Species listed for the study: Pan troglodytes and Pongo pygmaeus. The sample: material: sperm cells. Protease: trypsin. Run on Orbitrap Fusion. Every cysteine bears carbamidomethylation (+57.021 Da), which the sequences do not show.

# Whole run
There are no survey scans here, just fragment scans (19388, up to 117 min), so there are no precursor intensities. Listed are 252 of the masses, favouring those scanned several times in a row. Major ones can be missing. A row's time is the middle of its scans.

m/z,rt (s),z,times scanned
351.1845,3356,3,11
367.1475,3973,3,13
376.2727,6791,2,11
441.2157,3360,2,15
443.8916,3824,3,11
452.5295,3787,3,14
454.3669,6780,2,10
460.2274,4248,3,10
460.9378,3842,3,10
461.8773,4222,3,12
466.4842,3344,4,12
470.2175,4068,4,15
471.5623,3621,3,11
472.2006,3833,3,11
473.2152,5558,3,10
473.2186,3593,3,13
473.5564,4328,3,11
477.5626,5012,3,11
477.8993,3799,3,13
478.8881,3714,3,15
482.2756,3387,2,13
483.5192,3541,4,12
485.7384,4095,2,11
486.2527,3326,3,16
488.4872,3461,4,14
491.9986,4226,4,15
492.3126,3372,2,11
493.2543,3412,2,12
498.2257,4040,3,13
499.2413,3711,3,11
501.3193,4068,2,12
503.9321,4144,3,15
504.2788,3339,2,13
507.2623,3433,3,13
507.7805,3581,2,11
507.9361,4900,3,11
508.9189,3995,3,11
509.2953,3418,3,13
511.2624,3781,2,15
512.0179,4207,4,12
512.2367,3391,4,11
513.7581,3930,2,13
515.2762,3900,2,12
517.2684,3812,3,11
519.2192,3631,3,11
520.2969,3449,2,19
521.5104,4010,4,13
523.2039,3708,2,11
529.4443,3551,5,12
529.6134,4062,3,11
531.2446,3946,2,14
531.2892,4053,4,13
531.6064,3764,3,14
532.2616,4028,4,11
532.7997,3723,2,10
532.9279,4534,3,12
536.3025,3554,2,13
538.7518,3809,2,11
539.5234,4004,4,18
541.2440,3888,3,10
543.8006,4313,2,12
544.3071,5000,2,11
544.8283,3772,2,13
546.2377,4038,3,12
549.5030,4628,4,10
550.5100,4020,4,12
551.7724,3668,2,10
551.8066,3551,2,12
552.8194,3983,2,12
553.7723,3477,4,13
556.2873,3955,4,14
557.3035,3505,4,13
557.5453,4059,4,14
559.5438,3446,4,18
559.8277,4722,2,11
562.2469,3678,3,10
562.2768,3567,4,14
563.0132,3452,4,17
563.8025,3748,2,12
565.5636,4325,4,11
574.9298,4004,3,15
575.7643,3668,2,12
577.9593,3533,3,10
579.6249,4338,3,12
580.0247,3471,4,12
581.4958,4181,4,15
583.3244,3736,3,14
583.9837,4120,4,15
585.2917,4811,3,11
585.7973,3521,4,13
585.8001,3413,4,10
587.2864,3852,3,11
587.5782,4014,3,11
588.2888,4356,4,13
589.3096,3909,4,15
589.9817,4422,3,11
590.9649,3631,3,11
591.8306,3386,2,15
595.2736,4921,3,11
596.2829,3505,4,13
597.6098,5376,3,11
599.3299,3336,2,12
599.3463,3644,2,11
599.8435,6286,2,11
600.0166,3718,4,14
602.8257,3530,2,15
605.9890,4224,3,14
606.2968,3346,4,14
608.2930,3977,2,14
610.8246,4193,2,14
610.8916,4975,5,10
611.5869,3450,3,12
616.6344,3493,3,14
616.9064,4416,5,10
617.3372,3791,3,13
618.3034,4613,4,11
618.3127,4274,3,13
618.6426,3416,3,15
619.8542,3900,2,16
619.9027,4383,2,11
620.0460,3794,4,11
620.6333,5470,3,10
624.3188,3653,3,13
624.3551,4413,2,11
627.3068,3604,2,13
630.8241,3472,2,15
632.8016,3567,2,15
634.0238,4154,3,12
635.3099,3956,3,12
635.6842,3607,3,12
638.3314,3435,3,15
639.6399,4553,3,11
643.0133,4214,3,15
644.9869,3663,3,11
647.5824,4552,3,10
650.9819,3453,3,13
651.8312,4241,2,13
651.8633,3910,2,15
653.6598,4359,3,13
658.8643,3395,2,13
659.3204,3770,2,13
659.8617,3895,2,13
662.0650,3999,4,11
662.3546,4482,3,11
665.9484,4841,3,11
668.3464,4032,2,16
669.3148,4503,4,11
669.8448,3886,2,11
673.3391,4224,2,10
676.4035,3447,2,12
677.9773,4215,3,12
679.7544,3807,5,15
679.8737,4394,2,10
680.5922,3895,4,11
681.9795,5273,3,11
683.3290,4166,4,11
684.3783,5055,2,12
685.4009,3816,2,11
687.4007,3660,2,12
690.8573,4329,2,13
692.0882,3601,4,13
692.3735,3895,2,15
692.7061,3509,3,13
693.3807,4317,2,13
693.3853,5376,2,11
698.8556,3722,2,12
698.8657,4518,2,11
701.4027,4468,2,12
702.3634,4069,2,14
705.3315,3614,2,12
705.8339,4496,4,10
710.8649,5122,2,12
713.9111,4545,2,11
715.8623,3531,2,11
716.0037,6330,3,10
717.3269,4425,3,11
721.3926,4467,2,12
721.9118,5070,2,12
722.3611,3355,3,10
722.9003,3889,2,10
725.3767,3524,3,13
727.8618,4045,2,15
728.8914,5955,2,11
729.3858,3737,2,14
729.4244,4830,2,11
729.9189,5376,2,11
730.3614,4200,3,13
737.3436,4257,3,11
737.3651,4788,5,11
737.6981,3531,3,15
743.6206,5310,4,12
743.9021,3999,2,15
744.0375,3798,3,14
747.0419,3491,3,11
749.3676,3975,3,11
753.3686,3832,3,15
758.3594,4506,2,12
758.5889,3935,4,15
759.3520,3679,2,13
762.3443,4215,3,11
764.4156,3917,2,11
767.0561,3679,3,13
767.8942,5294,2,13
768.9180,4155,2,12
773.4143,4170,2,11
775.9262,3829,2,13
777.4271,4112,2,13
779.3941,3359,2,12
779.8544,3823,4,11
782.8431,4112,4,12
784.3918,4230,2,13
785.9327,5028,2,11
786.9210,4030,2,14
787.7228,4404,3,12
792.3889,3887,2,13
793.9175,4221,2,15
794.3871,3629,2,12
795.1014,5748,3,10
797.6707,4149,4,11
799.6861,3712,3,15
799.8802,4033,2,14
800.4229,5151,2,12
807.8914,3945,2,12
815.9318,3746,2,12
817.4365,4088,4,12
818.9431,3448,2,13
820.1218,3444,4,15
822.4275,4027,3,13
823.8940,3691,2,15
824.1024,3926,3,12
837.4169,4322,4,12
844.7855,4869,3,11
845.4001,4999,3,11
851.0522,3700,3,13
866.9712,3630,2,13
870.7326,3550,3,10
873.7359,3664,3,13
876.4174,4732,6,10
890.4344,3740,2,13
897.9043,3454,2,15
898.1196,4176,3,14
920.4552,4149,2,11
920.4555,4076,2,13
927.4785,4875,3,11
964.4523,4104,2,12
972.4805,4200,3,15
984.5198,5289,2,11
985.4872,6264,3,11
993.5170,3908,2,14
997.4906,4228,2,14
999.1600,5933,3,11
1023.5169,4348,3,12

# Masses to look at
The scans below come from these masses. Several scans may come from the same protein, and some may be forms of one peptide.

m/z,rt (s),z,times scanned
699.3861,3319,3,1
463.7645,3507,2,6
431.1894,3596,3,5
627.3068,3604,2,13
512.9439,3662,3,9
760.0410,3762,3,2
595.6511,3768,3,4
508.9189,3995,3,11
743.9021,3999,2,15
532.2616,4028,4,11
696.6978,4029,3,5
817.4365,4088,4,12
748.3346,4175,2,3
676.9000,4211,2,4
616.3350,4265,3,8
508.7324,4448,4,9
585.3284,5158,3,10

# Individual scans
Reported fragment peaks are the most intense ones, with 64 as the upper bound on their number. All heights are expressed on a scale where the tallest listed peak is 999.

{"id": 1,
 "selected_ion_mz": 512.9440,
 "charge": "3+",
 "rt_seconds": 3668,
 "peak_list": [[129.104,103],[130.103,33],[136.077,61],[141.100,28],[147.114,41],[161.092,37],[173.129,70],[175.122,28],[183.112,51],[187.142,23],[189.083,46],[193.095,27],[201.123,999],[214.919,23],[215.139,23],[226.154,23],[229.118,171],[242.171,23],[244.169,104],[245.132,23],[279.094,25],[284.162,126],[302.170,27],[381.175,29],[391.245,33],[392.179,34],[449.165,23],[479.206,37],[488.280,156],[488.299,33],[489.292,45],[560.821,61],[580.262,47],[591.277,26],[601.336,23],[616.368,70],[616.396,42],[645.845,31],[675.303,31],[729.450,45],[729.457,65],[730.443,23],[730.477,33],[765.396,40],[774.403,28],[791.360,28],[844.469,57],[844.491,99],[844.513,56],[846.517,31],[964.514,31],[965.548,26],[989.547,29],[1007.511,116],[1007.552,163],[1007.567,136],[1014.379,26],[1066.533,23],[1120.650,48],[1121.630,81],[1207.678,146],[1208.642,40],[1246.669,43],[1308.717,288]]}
Fragment annotation:
ion	m/z
y1	147.114
y2	244.169
y4	488.280
y6	729.457
y7	844.491
y8	1007.552
y9	1120.650
y9++	560.821
y10	1207.678
y11	1308.717
b2	229.118
y2-H2O	226.154
y8-H2O	989.547
a2	201.123
a3	302.170
LT-CO internal	187.142
LT internal	215.139
IYD internal	392.179
imm(Y)	136.077
Call: DLTSIYDIKPFPK
Reliability: 99%

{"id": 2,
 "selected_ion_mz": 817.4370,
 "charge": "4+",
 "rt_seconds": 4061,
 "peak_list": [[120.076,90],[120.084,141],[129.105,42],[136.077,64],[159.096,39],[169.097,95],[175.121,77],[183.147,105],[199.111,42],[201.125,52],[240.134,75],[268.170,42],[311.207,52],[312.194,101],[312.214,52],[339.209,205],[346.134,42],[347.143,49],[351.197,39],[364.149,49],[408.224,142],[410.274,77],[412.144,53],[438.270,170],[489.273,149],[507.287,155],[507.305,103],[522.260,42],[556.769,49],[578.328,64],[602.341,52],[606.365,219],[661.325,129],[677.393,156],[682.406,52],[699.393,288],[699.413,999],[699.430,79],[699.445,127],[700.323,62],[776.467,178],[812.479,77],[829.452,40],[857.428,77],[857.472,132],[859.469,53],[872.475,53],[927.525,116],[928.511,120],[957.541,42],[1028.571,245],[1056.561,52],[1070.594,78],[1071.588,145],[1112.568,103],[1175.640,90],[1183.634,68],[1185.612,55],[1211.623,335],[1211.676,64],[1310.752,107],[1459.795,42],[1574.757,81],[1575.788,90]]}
Fragment annotation:
ion	m/z
y1	175.121
b2	169.097
b3	240.134
b5	408.224
b7	578.328
b8	677.393
b14	1183.634
imm(F)	120.084
Call: APAPAAVVPPTGPGMAPVPTGVFTDIPISNIRR
Reliability: 60%

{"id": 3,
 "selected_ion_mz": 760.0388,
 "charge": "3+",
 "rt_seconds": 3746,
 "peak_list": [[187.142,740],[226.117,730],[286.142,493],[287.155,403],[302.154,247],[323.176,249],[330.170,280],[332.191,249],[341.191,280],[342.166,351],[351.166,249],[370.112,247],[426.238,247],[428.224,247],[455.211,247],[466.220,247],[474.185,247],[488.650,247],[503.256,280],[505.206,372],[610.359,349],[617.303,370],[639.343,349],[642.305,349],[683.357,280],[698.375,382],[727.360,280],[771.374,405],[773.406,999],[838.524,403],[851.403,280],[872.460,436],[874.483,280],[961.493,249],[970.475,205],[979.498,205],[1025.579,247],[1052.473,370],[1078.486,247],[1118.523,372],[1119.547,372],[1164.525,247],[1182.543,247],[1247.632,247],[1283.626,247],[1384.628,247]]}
Fragment annotation:
ion	m/z
y3	341.191
y5	617.303
y7	773.406
y8	872.460
y10	1119.547
y18++	970.475
b3	226.117
y8-NH3++	428.224
Call: GPAIGIDLGTTYSCVGVFQ(deam)HGK
Reliability: 85%

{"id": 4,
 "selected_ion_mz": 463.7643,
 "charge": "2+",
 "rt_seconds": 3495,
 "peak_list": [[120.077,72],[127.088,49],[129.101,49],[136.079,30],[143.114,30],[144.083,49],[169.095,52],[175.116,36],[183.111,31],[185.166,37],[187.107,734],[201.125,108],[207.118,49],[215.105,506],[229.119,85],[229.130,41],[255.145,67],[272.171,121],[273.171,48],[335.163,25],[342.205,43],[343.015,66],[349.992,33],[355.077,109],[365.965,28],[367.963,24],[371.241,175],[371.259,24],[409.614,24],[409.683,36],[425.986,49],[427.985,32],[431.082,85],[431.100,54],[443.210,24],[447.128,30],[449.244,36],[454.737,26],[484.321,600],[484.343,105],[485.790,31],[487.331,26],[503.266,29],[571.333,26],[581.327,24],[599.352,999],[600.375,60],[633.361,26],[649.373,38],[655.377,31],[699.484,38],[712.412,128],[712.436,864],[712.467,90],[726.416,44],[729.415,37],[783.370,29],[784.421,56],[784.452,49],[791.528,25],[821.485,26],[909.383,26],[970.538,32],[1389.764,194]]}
Fragment annotation:
ion	m/z
y1	175.116
y2	272.171
y3	371.241
y4	484.321
y5	599.352
y6	712.436
b2	215.105
b4	443.210
b6	655.377
y2-NH3	255.145
a2	187.107
LD-CO internal	201.125
LD internal	229.119
LDL internal	342.205
Call: DVLDLVPR
Reliability: 99%

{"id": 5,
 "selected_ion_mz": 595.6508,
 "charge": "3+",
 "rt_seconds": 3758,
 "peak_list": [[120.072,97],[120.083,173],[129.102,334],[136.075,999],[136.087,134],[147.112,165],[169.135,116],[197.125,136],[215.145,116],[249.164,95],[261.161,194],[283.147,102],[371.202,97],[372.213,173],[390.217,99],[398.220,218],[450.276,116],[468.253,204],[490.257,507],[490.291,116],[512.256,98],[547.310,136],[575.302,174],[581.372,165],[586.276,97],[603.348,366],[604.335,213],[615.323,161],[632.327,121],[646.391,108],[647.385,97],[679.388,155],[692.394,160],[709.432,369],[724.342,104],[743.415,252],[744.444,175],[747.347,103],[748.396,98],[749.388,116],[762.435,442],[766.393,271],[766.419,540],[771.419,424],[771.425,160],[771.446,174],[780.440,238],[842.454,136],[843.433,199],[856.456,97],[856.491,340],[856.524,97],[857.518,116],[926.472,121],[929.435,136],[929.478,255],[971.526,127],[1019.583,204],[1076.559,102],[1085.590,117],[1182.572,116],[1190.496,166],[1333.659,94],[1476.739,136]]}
Fragment annotation:
ion	m/z
y1	147.112
y2	261.161
y4	490.257
y5	603.348
y6	766.419
y7	929.478
y8	1076.559
y10	1333.659
b5	581.372
b6	709.432
b7	856.491
b8	1019.583
y1-H2O	129.102
y6-H2O	748.396
y6-NH3	749.388
b6-NH3	692.394
PIEQ internal	468.253
PIEQF internal	615.323
imm(F)	120.083
imm(Y)	136.075
Call: KLPIEQFYYLTQNK
Reliability: 99%

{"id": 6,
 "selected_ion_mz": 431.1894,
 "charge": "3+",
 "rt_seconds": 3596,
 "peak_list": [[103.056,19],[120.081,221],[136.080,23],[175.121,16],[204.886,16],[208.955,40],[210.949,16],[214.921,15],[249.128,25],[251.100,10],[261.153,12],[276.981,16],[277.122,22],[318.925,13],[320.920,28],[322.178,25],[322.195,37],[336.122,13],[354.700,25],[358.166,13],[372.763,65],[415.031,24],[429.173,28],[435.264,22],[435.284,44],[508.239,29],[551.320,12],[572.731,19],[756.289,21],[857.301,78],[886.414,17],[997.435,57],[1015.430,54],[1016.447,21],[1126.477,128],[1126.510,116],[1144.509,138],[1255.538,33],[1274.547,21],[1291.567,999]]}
Fragment annotation:
ion	m/z
y1	175.121
y2	322.195
y3	435.284
y8++	508.239
y9	1144.509
b2	277.122
b7	857.301
y8-H2O	997.435
y9-H2O	1126.477
a2	249.128
imm(F)	120.081
Call: FEELNADLFR, carrying a calcium ion in place of two protons (+37.947 Da) at an undetermined site
Reliability: 40%

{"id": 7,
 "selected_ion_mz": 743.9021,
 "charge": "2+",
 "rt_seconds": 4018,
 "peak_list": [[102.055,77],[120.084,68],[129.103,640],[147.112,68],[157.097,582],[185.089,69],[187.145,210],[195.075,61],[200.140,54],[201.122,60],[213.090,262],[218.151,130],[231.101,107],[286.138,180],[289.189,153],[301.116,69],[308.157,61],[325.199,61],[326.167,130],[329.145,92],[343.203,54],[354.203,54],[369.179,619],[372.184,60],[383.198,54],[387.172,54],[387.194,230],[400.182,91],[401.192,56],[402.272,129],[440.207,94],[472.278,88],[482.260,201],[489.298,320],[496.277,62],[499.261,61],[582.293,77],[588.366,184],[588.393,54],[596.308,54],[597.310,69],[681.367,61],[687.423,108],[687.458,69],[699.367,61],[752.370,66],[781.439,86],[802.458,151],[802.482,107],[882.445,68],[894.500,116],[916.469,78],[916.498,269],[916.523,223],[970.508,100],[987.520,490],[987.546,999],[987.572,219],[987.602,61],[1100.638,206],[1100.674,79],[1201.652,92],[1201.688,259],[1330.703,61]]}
Fragment annotation:
ion	m/z
y1	147.112
y2	218.151
y3	289.189
y4	402.272
y5	489.298
y6	588.366
y8	802.458
y9	916.498
y10	987.546
y11	1100.638
y12	1201.688
y13	1330.703
b2	157.097
b3	286.138
b4	387.194
y2-H2O	200.140
y2-NH3	201.122
y5-NH3	472.278
y10-NH3	970.508
b4-H2O	369.179
b5-H2O	482.260
a2	129.103
AND internal	301.116
NDV internal	329.145
ANDV internal	400.182
imm(E)	102.055
Call: GVETIANDVVSLAAK
Reliability: 99%

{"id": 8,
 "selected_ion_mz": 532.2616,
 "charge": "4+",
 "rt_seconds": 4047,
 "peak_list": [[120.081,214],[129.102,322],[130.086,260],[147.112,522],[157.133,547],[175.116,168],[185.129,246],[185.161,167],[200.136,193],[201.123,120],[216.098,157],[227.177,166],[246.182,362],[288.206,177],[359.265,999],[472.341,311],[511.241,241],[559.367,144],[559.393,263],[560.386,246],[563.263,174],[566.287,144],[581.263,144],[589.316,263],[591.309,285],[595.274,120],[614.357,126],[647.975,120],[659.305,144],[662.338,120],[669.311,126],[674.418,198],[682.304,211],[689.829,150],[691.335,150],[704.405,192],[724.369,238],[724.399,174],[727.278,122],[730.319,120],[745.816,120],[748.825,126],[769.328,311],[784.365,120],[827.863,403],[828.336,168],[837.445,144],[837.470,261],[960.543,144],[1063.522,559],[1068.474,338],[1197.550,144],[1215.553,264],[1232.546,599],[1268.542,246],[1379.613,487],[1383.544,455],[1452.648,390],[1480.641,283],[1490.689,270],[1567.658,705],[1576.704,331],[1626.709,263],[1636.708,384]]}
Fragment annotation:
ion	m/z
y1	147.112
y2	246.182
y3	359.265
y4	472.341
y6	674.418
y13++	730.319
b2	185.129
b13	1452.648
b14	1567.658
y1-H2O	129.102
y1-NH3	130.086
b15-H2O	1636.708
a2	157.133
precursor++	1063.522
Call: AILQQLGLNSTCDDSILVK + a calcium ion in place of two protons (+37.947 Da) (site open)
Reliability: 40%

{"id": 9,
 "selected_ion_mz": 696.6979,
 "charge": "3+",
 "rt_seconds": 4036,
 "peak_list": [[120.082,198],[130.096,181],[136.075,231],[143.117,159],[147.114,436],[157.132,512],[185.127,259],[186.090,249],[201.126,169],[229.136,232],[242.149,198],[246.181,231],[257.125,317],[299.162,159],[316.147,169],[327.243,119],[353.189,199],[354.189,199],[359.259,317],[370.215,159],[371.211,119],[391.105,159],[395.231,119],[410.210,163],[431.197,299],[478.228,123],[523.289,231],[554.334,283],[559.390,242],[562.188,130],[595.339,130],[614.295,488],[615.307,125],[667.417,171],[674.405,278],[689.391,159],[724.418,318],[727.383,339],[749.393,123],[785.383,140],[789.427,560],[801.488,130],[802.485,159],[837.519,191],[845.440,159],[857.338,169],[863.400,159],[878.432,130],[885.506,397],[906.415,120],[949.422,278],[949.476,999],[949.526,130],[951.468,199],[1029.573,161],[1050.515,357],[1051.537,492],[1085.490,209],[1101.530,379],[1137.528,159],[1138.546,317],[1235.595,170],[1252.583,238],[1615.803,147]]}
Fragment annotation:
ion	m/z
y1	147.114
y2	246.181
y3	359.259
y5	559.390
y6	674.405
y7	789.427
y8	949.476
y9	1050.515
y10	1137.528
b2	185.127
b5	554.334
b6	667.417
b8	837.519
a2	157.132
Call: AILQQLGLNSTCDDSILVK
Reliability: 99%

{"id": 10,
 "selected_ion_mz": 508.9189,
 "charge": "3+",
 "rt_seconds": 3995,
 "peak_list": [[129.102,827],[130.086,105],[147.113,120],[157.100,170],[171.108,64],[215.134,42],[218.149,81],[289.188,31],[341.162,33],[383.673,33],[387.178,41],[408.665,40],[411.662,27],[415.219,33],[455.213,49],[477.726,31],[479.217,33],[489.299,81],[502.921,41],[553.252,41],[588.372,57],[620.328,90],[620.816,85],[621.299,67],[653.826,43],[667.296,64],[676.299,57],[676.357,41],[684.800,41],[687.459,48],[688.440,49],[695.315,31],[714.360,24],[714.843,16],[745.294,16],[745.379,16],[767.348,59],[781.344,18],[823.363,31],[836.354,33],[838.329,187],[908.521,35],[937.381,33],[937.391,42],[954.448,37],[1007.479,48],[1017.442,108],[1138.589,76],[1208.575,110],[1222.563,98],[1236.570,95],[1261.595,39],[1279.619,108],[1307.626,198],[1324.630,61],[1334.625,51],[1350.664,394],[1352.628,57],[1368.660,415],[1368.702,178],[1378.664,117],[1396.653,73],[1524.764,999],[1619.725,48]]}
Relative to scan 7, this peptide measures about 37.95 Da heavier. Shared peaks include scan 7's b2, y1, y2, y3, y5 and y6. Moved by the same mass: scan 7's y9 to 954.448, y11 to 1138.589, y13 to 1368.660.
Fragment annotation:
ion	m/z
y1	147.113
y2	218.149
y3	289.188
y5	489.299
y6	588.372
y9	954.448
y9++	477.726
y11	1138.589
y12++	620.328
y13	1368.660
b2	157.100
b8	838.329
b9	937.391
b12	1236.570
b13	1307.626
b14	1378.664
y1-NH3	130.086
y10-H2O	1007.479
y13-H2O	1350.664
a2	129.102
a13	1279.619
precursor-H2O+++	502.921
precursor	1524.764
ETIA internal	415.219
Call: GVETIANDVVSLAAK, carrying a calcium ion in place of two protons (+37.947 Da) at an undetermined site
Reliability: 90%

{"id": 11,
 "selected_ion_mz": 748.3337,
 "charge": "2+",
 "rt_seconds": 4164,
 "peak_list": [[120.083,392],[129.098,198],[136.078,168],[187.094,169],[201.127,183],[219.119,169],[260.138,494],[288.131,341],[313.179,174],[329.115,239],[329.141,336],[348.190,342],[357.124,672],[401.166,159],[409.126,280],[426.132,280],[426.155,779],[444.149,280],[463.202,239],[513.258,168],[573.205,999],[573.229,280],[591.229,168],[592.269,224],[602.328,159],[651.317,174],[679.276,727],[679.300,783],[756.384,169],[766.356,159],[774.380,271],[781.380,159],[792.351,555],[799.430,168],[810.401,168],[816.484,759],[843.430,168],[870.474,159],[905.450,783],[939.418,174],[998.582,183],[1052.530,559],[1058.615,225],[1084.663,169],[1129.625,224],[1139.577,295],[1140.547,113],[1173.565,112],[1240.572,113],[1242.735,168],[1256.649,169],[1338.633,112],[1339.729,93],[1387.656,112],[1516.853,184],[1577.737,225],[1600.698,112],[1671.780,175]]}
Fragment annotation:
ion	m/z
y4	348.190
y7	679.300
y9	905.450
y10	1052.530
y11	1139.577
b3	357.124
b4	444.149
b5	591.229
b5-H2O	573.205
imm(F)	120.083
Call: CN(-nh3)VSFLLSEDGSGK
Reliability: 40%

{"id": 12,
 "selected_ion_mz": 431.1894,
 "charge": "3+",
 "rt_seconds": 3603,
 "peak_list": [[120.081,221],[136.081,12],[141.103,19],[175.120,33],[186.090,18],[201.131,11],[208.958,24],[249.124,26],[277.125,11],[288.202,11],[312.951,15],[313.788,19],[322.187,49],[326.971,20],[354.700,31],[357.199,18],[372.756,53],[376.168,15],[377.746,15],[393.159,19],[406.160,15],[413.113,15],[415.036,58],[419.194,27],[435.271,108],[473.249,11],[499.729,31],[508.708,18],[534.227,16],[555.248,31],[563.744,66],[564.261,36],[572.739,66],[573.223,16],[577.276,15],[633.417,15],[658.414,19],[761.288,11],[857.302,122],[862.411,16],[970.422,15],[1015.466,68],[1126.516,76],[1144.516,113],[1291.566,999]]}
Fragment annotation:
ion	m/z
y1	175.120
y2	322.187
y3	435.271
y8	1015.466
y9	1144.516
b3	406.160
b7	857.302
y9-H2O++	563.744
a2	249.124
precursor	1291.566
imm(F)	120.081
Call: FEELNADLFR with a calcium ion in place of two protons (+37.947 Da) (unlocalised)
Reliability: 90%

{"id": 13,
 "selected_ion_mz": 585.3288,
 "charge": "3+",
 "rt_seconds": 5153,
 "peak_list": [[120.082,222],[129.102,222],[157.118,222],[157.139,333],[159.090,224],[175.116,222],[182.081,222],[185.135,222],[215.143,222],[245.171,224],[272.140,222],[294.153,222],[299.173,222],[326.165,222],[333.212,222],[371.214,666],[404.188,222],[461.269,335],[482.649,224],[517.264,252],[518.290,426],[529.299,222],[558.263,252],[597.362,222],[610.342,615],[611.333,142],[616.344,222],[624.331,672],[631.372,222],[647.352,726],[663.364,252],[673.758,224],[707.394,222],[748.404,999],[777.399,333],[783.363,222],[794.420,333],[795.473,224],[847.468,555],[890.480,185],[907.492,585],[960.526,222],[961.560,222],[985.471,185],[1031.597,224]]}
Fragment annotation:
ion	m/z
y3	333.212
y4	461.269
y5	647.352
y6	748.404
y7	847.468
y9	1031.597
b3	299.173
b6	624.331
y1-H2O	129.102
b8-NH3	777.399
imm(W)	159.090
Call: ALNPVEVALVTWQSVK
Reliability: 99%

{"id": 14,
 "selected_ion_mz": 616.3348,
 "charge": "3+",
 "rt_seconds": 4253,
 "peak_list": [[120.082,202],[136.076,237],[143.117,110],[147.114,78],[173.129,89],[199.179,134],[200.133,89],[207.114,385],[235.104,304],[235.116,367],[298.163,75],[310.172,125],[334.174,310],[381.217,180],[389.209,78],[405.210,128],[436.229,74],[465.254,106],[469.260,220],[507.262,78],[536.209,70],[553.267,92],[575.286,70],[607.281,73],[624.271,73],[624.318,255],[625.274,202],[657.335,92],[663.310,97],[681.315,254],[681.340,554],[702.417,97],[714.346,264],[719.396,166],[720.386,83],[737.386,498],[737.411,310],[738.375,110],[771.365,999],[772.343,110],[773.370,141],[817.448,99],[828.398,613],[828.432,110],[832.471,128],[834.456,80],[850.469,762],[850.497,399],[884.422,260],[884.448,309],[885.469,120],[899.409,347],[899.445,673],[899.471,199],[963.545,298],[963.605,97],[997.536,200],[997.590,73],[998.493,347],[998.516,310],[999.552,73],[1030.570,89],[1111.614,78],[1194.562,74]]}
Fragment annotation:
ion	m/z
y1	147.114
y2	310.172
y3	381.217
y5	657.335
y6	714.346
y7	771.365
y8	884.448
y9	997.536
b5	553.267
b6	624.318
b7	737.386
b8	850.469
b9	963.545
b6-NH3	607.281
b7-H2O	719.396
b8-H2O	832.471
imm(F)	120.082
imm(Y)	136.076
Call: THSINALLIIGGFEAYK
Reliability: 99%

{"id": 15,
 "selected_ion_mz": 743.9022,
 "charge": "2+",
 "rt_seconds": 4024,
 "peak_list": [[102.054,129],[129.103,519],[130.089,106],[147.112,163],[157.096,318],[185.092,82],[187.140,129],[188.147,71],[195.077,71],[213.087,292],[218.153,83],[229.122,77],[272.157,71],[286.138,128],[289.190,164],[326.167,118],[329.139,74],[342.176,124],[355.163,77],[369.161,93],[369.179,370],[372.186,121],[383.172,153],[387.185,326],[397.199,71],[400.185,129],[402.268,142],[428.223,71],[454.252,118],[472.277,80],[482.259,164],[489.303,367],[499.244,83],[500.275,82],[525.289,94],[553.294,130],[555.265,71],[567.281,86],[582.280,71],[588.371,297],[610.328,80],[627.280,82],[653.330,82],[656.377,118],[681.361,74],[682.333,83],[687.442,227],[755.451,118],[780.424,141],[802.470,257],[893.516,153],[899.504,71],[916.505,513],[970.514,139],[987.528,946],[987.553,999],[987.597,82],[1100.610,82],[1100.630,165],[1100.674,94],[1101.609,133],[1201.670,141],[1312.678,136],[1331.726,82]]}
Same precursor as scan 7 and at about the same time. Shared peaks include that scan's y4, y5, y6, y8, y9, y10, y11 and y12.
Fragment annotation:
ion	m/z
y1	147.112
y2	218.153
y3	289.190
y4	402.268
y5	489.303
y6	588.371
y7	687.442
y8	802.470
y9	916.505
y10	987.553
y11	1100.630
y12	1201.670
b2	157.096
b3	286.138
b4	387.185
b5	500.275
y3-NH3	272.157
y5-NH3	472.277
y10-NH3	970.514
b4-H2O	369.179
b5-H2O	482.259
b6-H2O	553.294
a2	129.103
ANDV internal	400.185
imm(E)	102.054
Call: GVETIANDVVSLAAK
Reliability: 99%

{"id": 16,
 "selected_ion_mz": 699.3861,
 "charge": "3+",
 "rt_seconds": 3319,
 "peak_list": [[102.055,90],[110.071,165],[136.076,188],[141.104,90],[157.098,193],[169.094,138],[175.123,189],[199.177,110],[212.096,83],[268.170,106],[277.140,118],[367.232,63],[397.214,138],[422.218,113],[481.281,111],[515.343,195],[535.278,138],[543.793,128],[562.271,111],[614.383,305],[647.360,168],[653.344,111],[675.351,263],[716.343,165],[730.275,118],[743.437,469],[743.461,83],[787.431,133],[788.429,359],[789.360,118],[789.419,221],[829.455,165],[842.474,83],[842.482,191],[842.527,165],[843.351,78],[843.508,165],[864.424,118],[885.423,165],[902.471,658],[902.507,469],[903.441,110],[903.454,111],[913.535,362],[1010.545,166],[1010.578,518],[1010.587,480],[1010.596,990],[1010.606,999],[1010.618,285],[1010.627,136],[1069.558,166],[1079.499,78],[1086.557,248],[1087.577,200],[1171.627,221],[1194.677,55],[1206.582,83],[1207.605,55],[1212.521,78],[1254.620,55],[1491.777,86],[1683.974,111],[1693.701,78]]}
Fragment annotation:
ion	m/z
y5	614.383
y6	743.437
y8	913.535
y9	1010.596
y11	1194.677
b4	422.218
b7	675.351
b8	788.429
b9	902.471
b11	1086.557
b11++	543.793
y16-NH3++	829.455
b11-NH3	1069.558
b11-NH3++	535.278
a7	647.360
PGVL internal	367.232
imm(E)	102.055
imm(H)	110.071
Call: IGNHPGVLNPSPAVEVLQVR
Reliability: 90%

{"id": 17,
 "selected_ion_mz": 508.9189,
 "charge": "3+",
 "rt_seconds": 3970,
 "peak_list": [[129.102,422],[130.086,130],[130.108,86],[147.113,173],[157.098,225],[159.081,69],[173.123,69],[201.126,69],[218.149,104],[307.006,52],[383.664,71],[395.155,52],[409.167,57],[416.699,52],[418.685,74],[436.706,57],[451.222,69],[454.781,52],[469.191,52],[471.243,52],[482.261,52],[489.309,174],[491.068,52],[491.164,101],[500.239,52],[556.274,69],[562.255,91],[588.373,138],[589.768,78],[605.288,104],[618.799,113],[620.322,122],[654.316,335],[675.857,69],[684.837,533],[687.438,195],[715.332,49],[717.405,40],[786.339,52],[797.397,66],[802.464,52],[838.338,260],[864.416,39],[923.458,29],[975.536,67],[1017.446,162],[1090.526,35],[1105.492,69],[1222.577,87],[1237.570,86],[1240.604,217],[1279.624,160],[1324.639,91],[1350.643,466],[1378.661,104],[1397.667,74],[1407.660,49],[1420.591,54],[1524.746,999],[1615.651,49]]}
The same precursor as scan 10 and at about the same time. Recurring here: scan 10's b2, b8, b14, y1, y2, y5, y6 and y12++.
Fragment annotation:
ion	m/z
y1	147.113
y2	218.149
y5	489.309
y6	588.373
y7	687.438
y12++	620.322
y13++	684.837
b2	157.098
b8	838.338
b14	1378.661
y1-NH3	130.086
y2-NH3	201.126
y12-NH3	1222.577
y13-H2O	1350.643
b5-H2O	482.261
b11-H2O	1105.492
a2	129.102
Call: GVETIANDVVSLAAK and a calcium ion in place of two protons (+37.947 Da), position not fixed by the fragments
Reliability: 90%

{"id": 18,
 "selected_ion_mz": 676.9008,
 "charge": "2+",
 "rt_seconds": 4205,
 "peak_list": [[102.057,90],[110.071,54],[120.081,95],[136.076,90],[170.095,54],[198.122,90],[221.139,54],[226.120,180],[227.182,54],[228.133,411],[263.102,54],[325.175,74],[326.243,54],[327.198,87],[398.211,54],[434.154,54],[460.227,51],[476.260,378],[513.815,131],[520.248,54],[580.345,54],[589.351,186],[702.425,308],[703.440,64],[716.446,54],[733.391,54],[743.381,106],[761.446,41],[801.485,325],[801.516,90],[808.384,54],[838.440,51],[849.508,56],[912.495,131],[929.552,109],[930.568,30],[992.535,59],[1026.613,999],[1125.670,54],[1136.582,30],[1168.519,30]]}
Fragment annotation:
ion	m/z
y4	476.260
y5	589.351
y6	702.425
y7	801.485
y8	929.552
y9	1026.613
y9++	513.815
y10	1125.670
b2	228.133
b3	327.198
PQ-CO internal	198.122
PQ internal	226.120
VLL internal	326.243
imm(F)	120.081
Call: LNVPQVLLPFGR
Reliability: 99%

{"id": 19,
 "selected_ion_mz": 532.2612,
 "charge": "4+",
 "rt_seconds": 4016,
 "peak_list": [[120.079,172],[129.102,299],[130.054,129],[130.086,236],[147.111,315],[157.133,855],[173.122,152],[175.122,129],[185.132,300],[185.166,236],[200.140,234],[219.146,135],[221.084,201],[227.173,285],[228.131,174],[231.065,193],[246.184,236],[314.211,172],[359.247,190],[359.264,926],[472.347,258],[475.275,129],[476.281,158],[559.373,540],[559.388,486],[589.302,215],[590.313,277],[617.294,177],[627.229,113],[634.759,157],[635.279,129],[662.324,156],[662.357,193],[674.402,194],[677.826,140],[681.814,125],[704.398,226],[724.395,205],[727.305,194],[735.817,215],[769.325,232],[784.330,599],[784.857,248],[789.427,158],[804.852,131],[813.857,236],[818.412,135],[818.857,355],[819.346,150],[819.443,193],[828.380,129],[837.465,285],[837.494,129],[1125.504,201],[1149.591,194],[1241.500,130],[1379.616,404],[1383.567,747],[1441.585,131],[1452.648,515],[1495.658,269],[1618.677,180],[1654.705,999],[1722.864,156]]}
Fragment annotation:
ion	m/z
y1	147.111
y2	246.184
y3	359.264
y4	472.347
y5	559.388
y6	674.402
b13	1452.648
b15	1654.705
y1-H2O	129.102
y1-NH3	130.086
a2	157.133
Call: AILQQLGLNSTCDDSILVK plus a calcium ion in place of two protons (+37.947 Da), site not determined
Reliability: 40%

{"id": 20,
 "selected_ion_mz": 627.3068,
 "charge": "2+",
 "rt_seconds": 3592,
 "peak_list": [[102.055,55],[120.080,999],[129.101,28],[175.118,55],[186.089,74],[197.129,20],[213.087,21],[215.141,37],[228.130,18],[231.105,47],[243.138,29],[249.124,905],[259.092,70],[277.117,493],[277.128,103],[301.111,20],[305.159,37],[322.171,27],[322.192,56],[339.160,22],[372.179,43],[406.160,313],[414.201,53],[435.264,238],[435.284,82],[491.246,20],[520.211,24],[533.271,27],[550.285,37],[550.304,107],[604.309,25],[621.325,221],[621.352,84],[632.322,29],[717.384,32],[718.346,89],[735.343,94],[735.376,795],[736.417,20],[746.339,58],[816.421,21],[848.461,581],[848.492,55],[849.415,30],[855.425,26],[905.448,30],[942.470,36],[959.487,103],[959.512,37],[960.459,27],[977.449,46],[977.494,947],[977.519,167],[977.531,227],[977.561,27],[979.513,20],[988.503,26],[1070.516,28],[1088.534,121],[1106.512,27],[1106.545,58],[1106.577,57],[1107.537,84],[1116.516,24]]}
Relative to scan 12, the neutral mass is about 37.95 Da lighter. The peaks in common include scan 12's b3, y1, y2 and y3. Shifted by that mass: that scan's y9 to 1106.545.
Fragment annotation:
ion	m/z
y1	175.118
y2	322.192
y3	435.264
y4	550.304
y5	621.325
y6	735.376
y7	848.461
y8	977.494
y9	1106.545
b2	277.117
b3	406.160
y2-NH3	305.159
y4-NH3	533.271
y5-NH3	604.309
y6-NH3	718.346
y8-H2O	959.487
y9-H2O	1088.534
a2	249.124
NA internal	186.089
EE internal	259.092
NAD internal	301.111
EEL internal	372.179
imm(E)	102.055
imm(F)	120.080
Call: FEELNADLFR
Reliability: 99%

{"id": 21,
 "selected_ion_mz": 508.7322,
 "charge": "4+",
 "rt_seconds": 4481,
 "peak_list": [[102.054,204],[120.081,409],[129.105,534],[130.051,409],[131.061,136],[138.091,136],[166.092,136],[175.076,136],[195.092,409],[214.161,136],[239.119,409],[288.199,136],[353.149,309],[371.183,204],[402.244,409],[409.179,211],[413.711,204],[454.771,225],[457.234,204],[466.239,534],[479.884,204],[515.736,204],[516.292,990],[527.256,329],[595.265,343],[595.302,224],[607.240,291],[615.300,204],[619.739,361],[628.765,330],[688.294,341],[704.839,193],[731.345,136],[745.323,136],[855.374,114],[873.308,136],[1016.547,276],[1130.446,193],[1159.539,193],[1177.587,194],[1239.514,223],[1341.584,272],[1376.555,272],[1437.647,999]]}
Fragment annotation:
ion	m/z
y2	288.199
y3	402.244
y4	516.292
y8++	515.736
y11	1437.647
b4	466.239
y9-H2O	1159.539
b10-H2O++	619.739
imm(E)	102.054
imm(F)	120.081
Call: THNLEPYFESFINNLR plus a potassium ion in place of a proton (+37.956 Da), site not determined
Reliability: 40%

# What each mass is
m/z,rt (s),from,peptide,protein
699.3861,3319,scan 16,IGNHPGVLNPSPAVEVLQVR,NUP210L isoform 1 (A0A2J8Q3B2)
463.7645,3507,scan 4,DVLDLVPR,NUP210L isoform 1 (A0A2J8Q3B2)
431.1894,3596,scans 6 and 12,FEELNADLFR with a calcium ion in place of two protons (+37.947 Da); the site is not settled,HSPA2
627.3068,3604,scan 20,FEELNADLFR,HSPA2
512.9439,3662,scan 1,DLTSIYDIKPFPK,SPMIP4
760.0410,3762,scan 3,GPAIGIDLGTTYSCVGVFQ(deam)HGK,HSPA2
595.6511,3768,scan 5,KLPIEQFYYLTQNK,SPMIP4
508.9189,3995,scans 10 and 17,"GVETIANDVVSLAAK, carrying a calcium ion in place of two protons (+37.947 Da) at an undetermined site",DLAT
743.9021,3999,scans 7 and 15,GVETIANDVVSLAAK,DLAT
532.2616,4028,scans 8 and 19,AILQQLGLNSTCDDSILVK with a calcium ion in place of two protons (+37.947 Da); the site is not settled (only a guess),"HK1, if the peptide is right"
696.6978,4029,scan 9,AILQQLGLNSTCDDSILVK,HK1
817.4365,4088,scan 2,APAPAAVVPPTGPGMAPVPTGVFTDIPISNIRR (uncertain),"DLAT, if the peptide is right"
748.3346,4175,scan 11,CN(-nh3)VSFLLSEDGSGK (only a guess),"HK1, if the peptide is right"
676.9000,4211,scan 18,LNVPQVLLPFGR,NUP210L isoform 1 (A0A2J8Q3B2)
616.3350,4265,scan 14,THSINALLIIGGFEAYK,PFKP
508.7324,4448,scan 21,THNLEPYFESFINNLR with a potassium ion in place of a proton (+37.956 Da); the site is not settled (only a guess),"KRT1 (or a close relative), if the peptide is right"
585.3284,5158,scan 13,ALNPVEVALVTWQSVK,NUP210L isoform 1 (A0A2J8Q3B2)

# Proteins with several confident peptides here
- Scans 1 and 5: 2 peptides of Chromosome 7 open reading frame 31 (SPMIP4, H2QUA5). These scans cover residues 105-118 and 419-431 of its 590 residues.
- Scans 3, 12 and 20: 2 peptides of Heat shock-related 70 kDa protein 2 (HSPA2, A0A2I3STG6). These scans cover residues 7-28 and 307-316 of its 642 residues. Scan 6 may belong here too.
- Scans 4, 13, 16 and 18: 4 peptides of NUP210L isoform 1 (CK820_G0045220, A0A2J8Q3B2). These scans cover residues 39-50, 656-671, 735-754 and 1222-1229 of its 1888 residues.